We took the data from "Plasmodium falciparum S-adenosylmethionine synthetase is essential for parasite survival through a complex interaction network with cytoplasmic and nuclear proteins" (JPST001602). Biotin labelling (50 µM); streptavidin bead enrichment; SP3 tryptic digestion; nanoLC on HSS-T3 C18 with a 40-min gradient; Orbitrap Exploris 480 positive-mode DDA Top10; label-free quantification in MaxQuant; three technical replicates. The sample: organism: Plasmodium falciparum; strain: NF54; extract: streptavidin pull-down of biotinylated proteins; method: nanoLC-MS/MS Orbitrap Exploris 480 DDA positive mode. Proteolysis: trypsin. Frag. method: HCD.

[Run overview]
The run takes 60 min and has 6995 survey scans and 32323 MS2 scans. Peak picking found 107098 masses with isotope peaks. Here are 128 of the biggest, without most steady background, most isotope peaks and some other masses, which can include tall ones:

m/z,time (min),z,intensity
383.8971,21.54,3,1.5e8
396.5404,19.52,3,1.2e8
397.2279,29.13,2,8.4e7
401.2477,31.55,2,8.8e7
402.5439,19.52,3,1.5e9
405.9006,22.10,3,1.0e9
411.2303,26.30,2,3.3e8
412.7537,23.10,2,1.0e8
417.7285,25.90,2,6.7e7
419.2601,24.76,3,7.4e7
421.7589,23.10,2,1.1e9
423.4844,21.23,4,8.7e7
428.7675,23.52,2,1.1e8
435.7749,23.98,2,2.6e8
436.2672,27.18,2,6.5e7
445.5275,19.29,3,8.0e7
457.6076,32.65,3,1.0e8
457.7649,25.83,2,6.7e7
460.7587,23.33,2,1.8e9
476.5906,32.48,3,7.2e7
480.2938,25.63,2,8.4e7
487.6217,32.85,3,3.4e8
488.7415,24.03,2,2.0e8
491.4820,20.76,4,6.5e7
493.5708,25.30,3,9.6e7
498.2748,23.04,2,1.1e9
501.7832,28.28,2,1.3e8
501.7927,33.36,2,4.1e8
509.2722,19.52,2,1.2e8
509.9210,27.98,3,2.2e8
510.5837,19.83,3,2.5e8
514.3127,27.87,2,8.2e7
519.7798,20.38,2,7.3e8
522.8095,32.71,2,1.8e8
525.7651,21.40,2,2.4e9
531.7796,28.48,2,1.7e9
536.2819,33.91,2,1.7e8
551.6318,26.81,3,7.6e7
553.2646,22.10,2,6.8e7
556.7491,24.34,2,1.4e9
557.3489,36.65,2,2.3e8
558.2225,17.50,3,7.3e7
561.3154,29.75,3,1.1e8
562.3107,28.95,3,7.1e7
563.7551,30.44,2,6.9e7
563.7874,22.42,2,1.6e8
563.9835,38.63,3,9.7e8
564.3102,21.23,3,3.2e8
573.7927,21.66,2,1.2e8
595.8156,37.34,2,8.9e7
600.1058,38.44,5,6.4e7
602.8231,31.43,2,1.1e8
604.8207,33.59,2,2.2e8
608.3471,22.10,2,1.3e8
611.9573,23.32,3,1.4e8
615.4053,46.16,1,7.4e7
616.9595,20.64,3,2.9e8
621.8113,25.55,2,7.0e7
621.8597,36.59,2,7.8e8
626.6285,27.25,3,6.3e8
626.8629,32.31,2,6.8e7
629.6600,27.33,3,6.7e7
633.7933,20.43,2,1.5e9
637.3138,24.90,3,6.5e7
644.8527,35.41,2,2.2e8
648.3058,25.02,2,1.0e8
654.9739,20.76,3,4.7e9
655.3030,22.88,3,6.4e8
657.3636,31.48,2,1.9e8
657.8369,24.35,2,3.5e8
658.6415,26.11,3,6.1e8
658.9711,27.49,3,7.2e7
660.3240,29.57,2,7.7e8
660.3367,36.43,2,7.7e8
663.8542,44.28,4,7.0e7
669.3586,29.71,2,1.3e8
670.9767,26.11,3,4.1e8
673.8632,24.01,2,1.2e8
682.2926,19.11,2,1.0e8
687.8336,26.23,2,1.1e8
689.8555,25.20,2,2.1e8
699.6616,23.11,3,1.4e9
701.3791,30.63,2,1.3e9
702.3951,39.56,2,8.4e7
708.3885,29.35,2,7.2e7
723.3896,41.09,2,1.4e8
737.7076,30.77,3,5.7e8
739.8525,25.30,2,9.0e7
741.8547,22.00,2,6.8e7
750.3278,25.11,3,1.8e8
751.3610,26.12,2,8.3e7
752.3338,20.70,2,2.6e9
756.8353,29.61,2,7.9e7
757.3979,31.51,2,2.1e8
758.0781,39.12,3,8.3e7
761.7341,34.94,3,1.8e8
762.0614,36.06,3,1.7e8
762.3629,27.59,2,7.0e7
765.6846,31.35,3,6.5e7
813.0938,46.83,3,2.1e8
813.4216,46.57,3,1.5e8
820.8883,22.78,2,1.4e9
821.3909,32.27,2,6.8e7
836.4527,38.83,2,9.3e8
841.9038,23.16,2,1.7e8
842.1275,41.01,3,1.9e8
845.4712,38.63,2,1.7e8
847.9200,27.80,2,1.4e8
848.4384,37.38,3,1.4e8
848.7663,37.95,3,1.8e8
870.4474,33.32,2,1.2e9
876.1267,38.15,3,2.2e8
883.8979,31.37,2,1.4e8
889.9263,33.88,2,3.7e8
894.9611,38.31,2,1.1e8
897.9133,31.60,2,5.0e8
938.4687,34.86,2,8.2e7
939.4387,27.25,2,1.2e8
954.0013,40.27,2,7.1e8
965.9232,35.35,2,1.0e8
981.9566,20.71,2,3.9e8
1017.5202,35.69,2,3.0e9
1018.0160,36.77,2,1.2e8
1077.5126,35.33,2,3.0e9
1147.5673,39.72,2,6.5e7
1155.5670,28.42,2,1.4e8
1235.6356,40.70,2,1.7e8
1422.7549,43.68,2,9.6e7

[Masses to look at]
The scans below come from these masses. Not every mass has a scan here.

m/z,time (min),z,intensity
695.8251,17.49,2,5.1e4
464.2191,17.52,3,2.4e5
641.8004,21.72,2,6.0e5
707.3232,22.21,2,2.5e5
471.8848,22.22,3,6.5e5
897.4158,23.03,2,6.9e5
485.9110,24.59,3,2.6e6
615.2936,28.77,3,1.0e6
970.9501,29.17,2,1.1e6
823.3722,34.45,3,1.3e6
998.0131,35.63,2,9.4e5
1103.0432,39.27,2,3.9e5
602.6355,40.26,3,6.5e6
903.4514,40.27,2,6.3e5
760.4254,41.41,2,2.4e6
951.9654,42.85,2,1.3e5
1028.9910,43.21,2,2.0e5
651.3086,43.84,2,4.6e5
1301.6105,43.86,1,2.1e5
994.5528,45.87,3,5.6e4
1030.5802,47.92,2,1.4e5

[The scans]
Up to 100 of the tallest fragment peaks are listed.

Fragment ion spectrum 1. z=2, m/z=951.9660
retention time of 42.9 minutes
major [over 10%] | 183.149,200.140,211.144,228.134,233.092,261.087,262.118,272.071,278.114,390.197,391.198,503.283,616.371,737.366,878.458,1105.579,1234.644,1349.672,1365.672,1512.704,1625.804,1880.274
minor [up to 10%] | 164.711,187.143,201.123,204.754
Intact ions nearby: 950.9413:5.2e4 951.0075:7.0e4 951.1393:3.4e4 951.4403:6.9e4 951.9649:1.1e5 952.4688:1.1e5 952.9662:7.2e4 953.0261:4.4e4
Interpretation: YNIYDENLFDLLNEK - 0.99
Fragment assignments: y3 = 390.197, y4 = 503.283, y5 = 616.371, y7 = 878.458, y9 = 1105.579, y10 = 1234.644, y11 = 1349.672, y12 = 1512.704, y13 = 1625.804, b2 = 278.114, b3 = 391.198, b2-NH3 = 261.087, internal NI-CO = 200.140, internal NI = 228.134

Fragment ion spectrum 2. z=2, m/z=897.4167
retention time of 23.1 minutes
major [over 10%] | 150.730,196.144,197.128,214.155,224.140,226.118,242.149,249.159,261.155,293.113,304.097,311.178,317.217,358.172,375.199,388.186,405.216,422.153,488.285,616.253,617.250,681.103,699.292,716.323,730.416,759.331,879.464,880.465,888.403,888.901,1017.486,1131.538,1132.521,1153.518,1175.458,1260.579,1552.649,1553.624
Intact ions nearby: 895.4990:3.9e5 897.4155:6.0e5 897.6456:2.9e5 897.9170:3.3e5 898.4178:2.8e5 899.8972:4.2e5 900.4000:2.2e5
Interpretation: QIYEENGDDELINNK - 0.99
Fragment assignments: y2 = 261.155, y3 = 375.199, y4 = 488.285, y6 = 730.416, y9 = 1017.486, y10 = 1131.538, y11 = 1260.579, y13 = 1552.649, b2 = 242.149, b3 = 405.216, y3-NH3 = 358.172, b2-H2O = 224.140, b3-NH3 = 388.186, b6-H2O = 759.331, b10-H2O = 1175.458, a2 = 214.155, precursor-H2O^2 = 888.403, precursor-NH3^2 = 888.901, internal YE = 293.113

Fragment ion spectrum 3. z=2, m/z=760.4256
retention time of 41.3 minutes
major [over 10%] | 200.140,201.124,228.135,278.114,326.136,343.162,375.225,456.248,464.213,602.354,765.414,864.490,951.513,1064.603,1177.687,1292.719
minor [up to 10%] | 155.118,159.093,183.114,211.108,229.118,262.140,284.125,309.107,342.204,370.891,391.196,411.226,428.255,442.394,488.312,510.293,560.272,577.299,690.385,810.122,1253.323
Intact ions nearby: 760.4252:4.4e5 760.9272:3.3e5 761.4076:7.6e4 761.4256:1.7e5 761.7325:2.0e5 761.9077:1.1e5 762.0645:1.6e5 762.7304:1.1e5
Interpretation: NIDIISVYNIIDK - 0.99
Fragment assignments: y2 = 262.140, y3 = 375.225, y4 = 488.312, y5 = 602.354, y6 = 765.414, y7 = 864.490, y8 = 951.513, y9 = 1064.603, y10 = 1177.687, y11 = 1292.719, b2 = 228.135, b3 = 343.162, b4 = 456.248, b2-NH3 = 211.108, b3-NH3 = 326.136, a2 = 200.140, a4 = 428.255, internal IS-H2O = 183.114, internal IS = 201.124, internal ID = 229.118, internal YN = 278.114, internal IDI = 342.204, internal SVYN = 464.213

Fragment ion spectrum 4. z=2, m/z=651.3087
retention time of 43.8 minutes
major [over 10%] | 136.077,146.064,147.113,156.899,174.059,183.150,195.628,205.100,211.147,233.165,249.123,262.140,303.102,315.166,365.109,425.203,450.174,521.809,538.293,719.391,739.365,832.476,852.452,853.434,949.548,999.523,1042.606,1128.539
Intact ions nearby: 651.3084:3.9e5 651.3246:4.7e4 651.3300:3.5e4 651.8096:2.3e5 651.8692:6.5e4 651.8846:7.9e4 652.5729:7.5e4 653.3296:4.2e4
Interpretation: (+42.01)-MEFLSNIYDK - 0.99
Fragment assignments: y1 = 147.113, y2 = 262.140, y3 = 425.203, y4 = 538.293, y6 = 739.365, y7 = 852.452, y8 = 999.523, y9 = 1128.539, b1 = 174.059, b2 = 303.102, b3 = 450.174, a1 = 146.064, internal LSN = 315.166, immonium Y = 136.077

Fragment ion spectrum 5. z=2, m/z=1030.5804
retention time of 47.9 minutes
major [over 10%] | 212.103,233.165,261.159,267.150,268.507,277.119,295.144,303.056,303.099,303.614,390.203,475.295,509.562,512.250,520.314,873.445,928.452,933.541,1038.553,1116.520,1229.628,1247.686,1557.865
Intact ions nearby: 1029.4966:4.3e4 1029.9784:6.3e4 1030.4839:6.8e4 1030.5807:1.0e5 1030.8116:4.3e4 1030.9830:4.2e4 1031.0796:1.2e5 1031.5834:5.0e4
Interpretation: FIEIPNVSNILSNVPYLK - 0.90
Fragment assignments: y4 = 520.314, y8 = 933.541, y14 = 1557.865, b2 = 261.159, b3 = 390.203, a2 = 233.165, internal PN = 212.103, internal PNVSN = 512.250

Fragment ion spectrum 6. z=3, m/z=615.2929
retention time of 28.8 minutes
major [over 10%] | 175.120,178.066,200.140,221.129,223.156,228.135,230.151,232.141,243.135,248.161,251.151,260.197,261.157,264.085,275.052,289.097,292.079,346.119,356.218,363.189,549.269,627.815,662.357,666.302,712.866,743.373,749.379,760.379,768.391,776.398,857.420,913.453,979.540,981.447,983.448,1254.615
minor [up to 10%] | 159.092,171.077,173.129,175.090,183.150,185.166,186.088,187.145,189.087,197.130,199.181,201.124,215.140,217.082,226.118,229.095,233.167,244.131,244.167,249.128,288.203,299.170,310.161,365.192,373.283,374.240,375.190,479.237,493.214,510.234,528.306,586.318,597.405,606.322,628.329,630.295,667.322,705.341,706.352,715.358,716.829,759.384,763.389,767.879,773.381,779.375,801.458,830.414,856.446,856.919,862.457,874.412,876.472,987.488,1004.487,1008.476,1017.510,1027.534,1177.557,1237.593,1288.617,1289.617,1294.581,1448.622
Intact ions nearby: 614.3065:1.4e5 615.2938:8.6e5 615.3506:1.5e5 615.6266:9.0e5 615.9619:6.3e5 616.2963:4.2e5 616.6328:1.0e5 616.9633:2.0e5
Interpretation: MC(+57.02)QGINNLHNIWDTK - 0.99
Fragment assignments: y2 = 248.161, y3 = 363.189, y4 = 549.269, y5 = 662.357, y6 = 776.398, y7 = 913.453, y10 = 1254.615, y10^2 = 627.815, y12^2 = 712.866, y14^2 = 856.919, b2 = 292.079, y2-H2O = 230.151, y10-NH3 = 1237.593, y13-NH3^2 = 768.391, a2 = 264.085, internal QGI = 299.170, internal C(+57.02)QG = 346.119, internal NLH = 365.192, internal NNLH = 479.237, immonium W = 159.092, y14^2+i = 857.420

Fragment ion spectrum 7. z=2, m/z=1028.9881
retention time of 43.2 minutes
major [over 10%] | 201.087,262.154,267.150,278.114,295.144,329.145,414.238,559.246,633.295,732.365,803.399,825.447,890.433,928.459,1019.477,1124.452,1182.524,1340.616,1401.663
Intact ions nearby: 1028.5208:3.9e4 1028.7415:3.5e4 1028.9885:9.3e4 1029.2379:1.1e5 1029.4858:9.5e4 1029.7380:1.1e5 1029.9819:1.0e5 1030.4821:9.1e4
Interpretation: no confident match

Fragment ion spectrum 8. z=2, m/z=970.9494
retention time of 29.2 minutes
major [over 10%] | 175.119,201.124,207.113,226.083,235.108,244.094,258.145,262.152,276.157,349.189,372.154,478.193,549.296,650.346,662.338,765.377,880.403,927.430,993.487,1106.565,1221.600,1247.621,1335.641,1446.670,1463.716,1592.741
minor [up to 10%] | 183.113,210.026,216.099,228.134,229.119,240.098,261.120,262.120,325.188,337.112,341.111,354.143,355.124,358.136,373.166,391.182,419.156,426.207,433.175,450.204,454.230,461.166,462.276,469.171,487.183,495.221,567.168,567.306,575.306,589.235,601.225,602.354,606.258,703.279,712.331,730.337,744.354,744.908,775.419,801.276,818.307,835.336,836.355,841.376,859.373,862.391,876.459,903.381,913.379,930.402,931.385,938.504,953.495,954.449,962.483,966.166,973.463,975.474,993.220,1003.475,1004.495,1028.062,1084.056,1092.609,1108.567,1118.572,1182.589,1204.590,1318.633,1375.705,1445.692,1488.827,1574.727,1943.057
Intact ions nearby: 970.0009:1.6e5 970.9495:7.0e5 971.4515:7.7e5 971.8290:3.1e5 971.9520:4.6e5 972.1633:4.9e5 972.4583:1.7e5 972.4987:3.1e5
Interpretation: SFNEQNDILDDTSLSSR - 0.99
Fragment assignments: y1 = 175.119, y2 = 262.152, y3 = 349.189, y5 = 549.296, y6 = 650.346, y7 = 765.377, y8 = 880.403, y9 = 993.487, y10 = 1106.565, y11 = 1221.600, y12 = 1335.641, y13 = 1463.716, y14 = 1592.741, y16^2 = 927.430, b2 = 235.108, b4 = 478.193, b5 = 606.258, y8-H2O = 862.391, y9-H2O = 975.474, y13-H2O = 1445.692, y13-NH3 = 1446.670, b4-NH3 = 461.166, b6-NH3 = 703.279, b7-NH3 = 818.307, b8-H2O = 930.402, b8-NH3 = 931.385, a2 = 207.113, internal SL-H2O = 183.113, internal SL = 201.124, internal NE-CO = 216.099, internal NE-H2O = 226.083, internal NE = 244.094, internal FN = 262.120, internal NEQ-H2O = 354.143, internal QND = 358.136, internal NEQ = 372.154, internal EQND = 487.183
Further peaks fit a co-eluting peptide: EVEDKEEIPINELKENQTISLADEK, charge 3, m/z 971.83; its peaks: b2 = 229.119, y2 = 276.157, y3 = 391.182, y5 = 575.306, y6 = 662.338, y7 = 775.419, b7 = 859.373, y10 = 1118.572, b10 = 1182.589, y11 = 1247.621, y12 = 1375.705

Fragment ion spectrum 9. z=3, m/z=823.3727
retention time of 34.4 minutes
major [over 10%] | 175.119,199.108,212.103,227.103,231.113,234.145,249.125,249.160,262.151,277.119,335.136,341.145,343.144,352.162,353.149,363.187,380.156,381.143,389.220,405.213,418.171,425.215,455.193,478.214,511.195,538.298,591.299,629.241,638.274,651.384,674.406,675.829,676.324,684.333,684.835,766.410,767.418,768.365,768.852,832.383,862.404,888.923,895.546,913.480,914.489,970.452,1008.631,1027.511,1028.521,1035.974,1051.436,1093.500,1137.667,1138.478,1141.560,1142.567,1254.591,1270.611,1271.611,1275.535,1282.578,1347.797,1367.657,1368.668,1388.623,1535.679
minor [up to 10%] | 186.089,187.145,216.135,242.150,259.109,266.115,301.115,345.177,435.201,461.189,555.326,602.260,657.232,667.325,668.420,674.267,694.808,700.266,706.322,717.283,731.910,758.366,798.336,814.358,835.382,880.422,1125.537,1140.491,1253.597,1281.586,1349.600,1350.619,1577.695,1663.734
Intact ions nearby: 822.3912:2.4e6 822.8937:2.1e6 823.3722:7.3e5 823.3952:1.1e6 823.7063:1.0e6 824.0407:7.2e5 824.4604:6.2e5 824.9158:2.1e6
Interpretation: EGPNMYIQFLHSSEEDIDESK - 0.99
Fragment assignments: y2 = 234.145, y3 = 363.187, y4 = 478.214, y5 = 591.299, y6 = 706.322, y7 = 835.382, y9 = 1051.436, y10 = 1138.478, y11 = 1275.535, y11^2 = 638.274, y12 = 1388.623, y12^2 = 694.808, y13 = 1535.679, y14 = 1663.734, y14^2 = 832.383, y15^2 = 888.923, y16^2 = 970.452, y17^2 = 1035.974, y2-H2O = 216.135, y3-H2O = 345.177, y4-NH3 = 461.189, y15-NH3^2 = 880.422, b3-H2O = 266.115, b4-H2O = 380.156, b4-NH3 = 381.143, b5-H2O = 511.195, b6-H2O = 674.267, internal PNM = 343.144, internal IQF = 389.220, internal YIQ = 405.213
Further peaks fit a co-eluting peptide: EFPENNFDLIYSR, charge 2, m/z 822.39; its peaks: y1 = 175.119, y2 = 262.151, b2 = 277.119, y3 = 425.215, y4 = 538.298, y5 = 651.384, y6 = 766.410, y7 = 913.480, y9 = 1141.560, y10 = 1270.611, y11 = 1367.657

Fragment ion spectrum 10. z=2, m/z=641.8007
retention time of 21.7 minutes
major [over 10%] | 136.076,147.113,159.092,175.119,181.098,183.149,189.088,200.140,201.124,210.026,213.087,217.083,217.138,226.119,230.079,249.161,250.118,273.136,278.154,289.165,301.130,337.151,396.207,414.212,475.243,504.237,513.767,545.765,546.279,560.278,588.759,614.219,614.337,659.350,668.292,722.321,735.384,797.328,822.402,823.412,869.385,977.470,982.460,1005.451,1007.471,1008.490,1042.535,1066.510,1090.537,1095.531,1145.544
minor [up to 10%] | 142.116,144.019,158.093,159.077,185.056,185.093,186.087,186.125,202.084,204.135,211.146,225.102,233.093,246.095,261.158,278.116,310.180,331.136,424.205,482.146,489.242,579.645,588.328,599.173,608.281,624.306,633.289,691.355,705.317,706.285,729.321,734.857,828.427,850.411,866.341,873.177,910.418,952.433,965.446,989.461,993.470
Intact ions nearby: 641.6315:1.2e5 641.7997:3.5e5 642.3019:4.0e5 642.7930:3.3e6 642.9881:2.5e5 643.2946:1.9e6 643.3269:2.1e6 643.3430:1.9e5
Interpretation: HYIFNNTDMK - 0.99
Fragment assignments: y1 = 147.113, y2 = 278.154, y5 = 608.281, y6 = 722.321, y7 = 869.385, y8 = 982.460, y9 = 1145.544, b2 = 301.130, b3 = 414.212, b8 = 1005.451, y8-NH3 = 965.446, b3-H2O = 396.207, a2 = 273.136, precursor-NH3^2 = 633.289, immonium Y = 136.076
Further peaks fit a co-eluting peptide: NYPLEYEDNK, charge 2, m/z 642.79; its peaks: y2 = 261.158, b2 = 278.116, y5 = 668.292, y6 = 797.328, y7 = 910.418, y8 = 1007.471

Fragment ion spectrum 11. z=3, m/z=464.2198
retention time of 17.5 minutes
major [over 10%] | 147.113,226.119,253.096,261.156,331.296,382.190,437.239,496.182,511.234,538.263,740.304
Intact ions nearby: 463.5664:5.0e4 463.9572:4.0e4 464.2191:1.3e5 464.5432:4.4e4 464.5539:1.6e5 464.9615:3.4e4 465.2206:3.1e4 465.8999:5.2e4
Interpretation: MIHENDINYNK - 0.99
Fragment assignments: y1 = 147.113, y2 = 261.156, y4 = 538.263, b3 = 382.190, b4 = 511.234, b6 = 740.304, internal HEND = 496.182

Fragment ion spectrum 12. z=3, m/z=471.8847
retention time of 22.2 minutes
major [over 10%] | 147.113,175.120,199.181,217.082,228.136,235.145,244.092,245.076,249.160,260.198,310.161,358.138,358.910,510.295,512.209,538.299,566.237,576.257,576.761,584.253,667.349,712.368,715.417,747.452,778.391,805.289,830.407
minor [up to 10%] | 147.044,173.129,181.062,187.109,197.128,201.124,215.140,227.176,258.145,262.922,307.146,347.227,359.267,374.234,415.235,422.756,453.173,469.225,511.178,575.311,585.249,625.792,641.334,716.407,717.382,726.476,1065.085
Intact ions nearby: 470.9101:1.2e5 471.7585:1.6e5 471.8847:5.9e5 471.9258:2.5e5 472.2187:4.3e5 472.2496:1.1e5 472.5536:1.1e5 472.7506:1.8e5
Interpretation: YVDEEHMYSLK - 0.99
Fragment assignments: y1 = 147.113, y2 = 260.198, y3 = 347.227, y4 = 510.295, y5 = 641.334, y6 = 778.391, y9^2 = 576.257, y10^2 = 625.792, a2 = 235.145, internal DEEH = 511.178, y9^2+i = 576.761

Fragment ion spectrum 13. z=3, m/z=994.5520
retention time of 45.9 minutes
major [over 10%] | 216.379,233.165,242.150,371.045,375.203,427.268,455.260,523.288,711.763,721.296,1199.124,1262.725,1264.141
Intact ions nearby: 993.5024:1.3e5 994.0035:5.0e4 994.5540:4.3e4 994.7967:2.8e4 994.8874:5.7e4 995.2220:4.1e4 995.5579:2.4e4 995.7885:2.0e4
Interpretation: LQNVLSSFISSETLSLPHIAVVGAQSVGK - 0.60
Fragment assignments: y13 = 1262.725, b2 = 242.150, b4 = 455.260, y24-NH3^2 = 1199.124, a4 = 427.268

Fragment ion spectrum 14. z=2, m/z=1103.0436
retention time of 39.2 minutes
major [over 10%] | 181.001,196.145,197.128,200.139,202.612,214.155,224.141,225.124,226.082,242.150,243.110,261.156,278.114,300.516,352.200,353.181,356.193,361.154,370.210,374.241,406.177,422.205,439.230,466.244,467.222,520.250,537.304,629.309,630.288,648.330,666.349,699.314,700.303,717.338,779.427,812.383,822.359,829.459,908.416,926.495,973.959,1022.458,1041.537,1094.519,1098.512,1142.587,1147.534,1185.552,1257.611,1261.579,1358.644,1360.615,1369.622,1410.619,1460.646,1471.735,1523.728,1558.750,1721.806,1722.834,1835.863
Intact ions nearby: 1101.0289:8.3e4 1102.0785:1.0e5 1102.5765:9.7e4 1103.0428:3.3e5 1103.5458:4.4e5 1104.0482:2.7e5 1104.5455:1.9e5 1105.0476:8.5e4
Interpretation: QLQNYSLTDTDFLEYINK - 0.99
Fragment assignments: y2 = 261.156, y3 = 374.241, y4 = 537.304, y5 = 666.349, y6 = 779.427, y7 = 926.495, y8 = 1041.537, y9 = 1142.587, y10 = 1257.611, y10^2 = 629.309, y11 = 1358.644, y12 = 1471.735, y13 = 1558.750, y14 = 1721.806, y15 = 1835.863, b2 = 242.150, b3 = 370.210, y5-H2O = 648.330, y16-NH3^2 = 973.959, b2-H2O = 224.141, b2-NH3 = 225.124, b3-H2O = 352.200, b3-NH3 = 353.181, b4-H2O = 466.244, b4-NH3 = 467.222, b5-NH3 = 630.288, b10-NH3 = 1147.534, b11-H2O = 1261.579, a2 = 214.155, precursor-NH3^2 = 1094.519, internal QN = 243.110, internal NY = 278.114, internal LQN = 356.193

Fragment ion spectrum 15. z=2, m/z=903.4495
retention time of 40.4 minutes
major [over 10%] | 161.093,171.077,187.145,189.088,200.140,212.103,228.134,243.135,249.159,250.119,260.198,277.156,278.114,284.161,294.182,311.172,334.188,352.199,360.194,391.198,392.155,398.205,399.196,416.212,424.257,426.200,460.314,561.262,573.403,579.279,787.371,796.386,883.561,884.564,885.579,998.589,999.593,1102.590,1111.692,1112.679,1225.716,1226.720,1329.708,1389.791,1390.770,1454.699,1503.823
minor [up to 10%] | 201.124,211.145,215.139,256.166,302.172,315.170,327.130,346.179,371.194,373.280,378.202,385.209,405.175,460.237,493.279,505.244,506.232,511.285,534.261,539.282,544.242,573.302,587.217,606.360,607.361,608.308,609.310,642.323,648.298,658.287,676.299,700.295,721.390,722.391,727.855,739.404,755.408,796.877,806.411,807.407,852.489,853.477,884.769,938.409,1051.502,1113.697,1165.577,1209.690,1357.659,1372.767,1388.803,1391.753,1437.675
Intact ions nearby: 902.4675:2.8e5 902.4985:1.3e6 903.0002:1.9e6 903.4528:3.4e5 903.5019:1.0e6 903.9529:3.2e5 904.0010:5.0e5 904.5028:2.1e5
Interpretation: TLHPNDMEILSNFFK - 0.99
Fragment assignments: y2 = 294.182, y5 = 642.323, y6 = 755.408, y11 = 1357.659, y12 = 1454.699, y12^2 = 727.855, y13^2 = 796.386, b2 = 215.139, b3 = 352.199, b8 = 938.409, b9 = 1051.502, y2-NH3 = 277.156, y12-NH3 = 1437.675, y13-H2O^2 = 787.371, b3-H2O = 334.188, a2 = 187.145
Further peaks fit a co-eluting peptide: STLNYNIDPNVISLLK, charge 2, m/z 902.50; its peaks: b2 = 189.088, y2 = 260.198, b3 = 302.172, y3 = 373.280, b4 = 416.212, y4 = 460.314, b5 = 579.279, b7 = 806.411, y8 = 883.561, y9 = 998.589, y11 = 1225.716

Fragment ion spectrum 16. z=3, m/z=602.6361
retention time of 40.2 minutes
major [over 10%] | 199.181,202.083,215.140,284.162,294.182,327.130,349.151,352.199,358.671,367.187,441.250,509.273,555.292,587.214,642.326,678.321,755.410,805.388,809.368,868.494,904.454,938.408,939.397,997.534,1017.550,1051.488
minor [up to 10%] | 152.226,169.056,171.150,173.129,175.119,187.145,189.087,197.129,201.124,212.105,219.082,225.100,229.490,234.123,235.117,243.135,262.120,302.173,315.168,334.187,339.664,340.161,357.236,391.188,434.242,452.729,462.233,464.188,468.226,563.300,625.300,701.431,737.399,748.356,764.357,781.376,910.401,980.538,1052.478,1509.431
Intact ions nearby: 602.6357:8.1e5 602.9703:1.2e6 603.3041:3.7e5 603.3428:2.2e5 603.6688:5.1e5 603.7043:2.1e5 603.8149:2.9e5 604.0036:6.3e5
The same neutral mass as scan 15, in a different charge state and at about the same time. The peaks in common include that scan's b2, b3, b8, b9, y2, y5 and y6.
Interpretation: TLHPNDMEILSNFFK - 0.99
Fragment assignments: y2 = 294.182, y3 = 441.250, y4 = 555.292, y5 = 642.326, y6 = 755.410, y7 = 868.494, y8 = 997.534, b2 = 215.140, b3 = 352.199, b5 = 563.300, b6 = 678.321, b6^2 = 339.664, b7 = 809.368, b8 = 938.408, b9 = 1051.488, y5-NH3 = 625.300, y6-H2O = 737.399, b2-H2O = 197.129, b3-H2O = 334.187, b13-NH3^2 = 748.356, a2 = 187.145, internal LS-CO = 173.129, internal LS = 201.124, internal SN = 202.083, internal PN = 212.105, internal NF-CO = 234.123, internal HP = 235.117, internal EI = 243.135, internal NF = 262.120, internal LSN = 315.168, internal PND = 327.130, internal SNF = 349.151, internal LSNF = 462.233, internal HPND = 464.188, internal PNDME = 587.214

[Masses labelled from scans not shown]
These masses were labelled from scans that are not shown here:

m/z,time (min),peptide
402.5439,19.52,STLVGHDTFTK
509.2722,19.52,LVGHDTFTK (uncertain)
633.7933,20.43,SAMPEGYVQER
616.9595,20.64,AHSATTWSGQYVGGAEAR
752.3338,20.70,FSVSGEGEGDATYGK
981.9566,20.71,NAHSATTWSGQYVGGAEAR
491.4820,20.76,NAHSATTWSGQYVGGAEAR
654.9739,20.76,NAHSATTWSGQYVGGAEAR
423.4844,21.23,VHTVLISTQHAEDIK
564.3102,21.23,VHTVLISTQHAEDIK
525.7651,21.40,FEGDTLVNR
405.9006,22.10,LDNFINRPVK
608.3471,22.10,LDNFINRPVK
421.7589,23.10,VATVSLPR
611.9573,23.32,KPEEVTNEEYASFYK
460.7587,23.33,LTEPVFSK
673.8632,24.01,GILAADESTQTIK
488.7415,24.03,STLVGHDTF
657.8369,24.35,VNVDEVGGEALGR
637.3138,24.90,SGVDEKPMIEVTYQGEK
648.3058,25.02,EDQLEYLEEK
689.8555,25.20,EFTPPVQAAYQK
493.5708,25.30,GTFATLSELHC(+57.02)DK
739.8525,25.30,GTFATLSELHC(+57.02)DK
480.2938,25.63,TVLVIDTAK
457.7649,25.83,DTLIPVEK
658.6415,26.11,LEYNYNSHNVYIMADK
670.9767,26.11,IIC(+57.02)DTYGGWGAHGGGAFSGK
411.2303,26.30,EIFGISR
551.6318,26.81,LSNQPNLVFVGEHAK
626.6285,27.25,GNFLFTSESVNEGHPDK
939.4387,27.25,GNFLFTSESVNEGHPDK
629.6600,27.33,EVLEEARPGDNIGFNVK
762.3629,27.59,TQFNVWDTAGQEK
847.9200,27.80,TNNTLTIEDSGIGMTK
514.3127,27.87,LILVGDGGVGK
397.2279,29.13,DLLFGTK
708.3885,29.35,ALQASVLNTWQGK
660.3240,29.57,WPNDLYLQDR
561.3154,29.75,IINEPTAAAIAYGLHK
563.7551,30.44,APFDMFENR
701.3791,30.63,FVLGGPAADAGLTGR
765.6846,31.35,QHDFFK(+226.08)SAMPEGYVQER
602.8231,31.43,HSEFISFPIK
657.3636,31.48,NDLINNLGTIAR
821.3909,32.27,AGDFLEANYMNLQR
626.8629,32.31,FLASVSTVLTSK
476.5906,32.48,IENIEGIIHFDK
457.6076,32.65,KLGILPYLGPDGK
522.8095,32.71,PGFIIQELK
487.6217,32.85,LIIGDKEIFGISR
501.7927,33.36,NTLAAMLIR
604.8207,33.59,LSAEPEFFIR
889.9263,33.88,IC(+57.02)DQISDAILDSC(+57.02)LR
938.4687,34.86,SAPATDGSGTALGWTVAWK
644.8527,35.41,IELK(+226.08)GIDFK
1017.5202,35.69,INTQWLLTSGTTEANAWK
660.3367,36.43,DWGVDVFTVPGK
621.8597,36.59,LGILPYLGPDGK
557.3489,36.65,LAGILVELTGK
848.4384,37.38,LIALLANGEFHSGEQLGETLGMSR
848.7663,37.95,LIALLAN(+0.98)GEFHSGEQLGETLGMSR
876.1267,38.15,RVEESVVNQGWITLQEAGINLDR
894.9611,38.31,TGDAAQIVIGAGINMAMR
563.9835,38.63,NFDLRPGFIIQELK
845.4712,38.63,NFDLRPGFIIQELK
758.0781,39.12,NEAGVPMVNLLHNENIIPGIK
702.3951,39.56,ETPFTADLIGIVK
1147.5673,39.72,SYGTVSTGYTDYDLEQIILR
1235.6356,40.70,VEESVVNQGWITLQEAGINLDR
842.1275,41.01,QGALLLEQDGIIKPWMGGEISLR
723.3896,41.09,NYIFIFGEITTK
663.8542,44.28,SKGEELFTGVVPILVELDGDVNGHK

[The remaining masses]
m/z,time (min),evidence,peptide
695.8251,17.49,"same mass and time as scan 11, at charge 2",MIHENDINYNK
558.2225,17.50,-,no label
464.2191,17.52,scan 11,MIHENDINYNK
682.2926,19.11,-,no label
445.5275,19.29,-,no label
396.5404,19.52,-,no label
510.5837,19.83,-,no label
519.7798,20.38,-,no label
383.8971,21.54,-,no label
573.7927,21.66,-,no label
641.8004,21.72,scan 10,HYIFNNTDMK
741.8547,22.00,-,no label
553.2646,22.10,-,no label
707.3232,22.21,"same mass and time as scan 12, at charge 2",YVDEEHMYSLK
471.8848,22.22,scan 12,YVDEEHMYSLK
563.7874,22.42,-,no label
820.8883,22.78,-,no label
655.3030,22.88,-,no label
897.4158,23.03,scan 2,QIYEENGDDELINNK
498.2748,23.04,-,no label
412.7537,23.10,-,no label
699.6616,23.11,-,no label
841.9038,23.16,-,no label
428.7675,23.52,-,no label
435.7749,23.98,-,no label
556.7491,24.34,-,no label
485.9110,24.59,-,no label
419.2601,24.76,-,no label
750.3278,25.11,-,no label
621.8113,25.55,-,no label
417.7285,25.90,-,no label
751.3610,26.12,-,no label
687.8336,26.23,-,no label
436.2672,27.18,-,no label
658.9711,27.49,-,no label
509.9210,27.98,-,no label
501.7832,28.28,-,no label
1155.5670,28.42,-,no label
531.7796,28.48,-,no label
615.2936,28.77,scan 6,MC(+57.02)QGINNLHNIWDTK
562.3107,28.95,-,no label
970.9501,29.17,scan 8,SFNEQNDILDDTSLSSR
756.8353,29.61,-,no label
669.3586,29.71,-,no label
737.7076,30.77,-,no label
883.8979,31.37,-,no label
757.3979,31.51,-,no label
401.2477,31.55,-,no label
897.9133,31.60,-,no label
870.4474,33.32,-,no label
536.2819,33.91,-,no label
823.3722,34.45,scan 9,EGPNMYIQFLHSSEEDIDESK
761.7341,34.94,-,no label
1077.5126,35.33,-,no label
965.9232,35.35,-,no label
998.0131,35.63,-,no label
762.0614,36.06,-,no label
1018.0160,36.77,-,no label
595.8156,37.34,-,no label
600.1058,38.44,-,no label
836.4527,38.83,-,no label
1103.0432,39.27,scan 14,QLQNYSLTDTDFLEYINK
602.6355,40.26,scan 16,TLHPNDMEILSNFFK
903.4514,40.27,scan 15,TLHPNDMEILSNFFK
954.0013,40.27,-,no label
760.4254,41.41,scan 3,NIDIISVYNIIDK
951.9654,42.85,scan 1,YNIYDENLFDLLNEK
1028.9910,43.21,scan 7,no label
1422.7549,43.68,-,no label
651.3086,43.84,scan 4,(+42.01)-MEFLSNIYDK
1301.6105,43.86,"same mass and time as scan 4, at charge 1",(+42.01)-MEFLSNIYDK
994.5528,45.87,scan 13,LQNVLSSFISSETLSLPHIAVVGAQSVGK (uncertain)
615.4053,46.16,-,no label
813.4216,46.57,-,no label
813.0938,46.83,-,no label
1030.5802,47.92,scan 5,FIEIPNVSNILSNVPYLK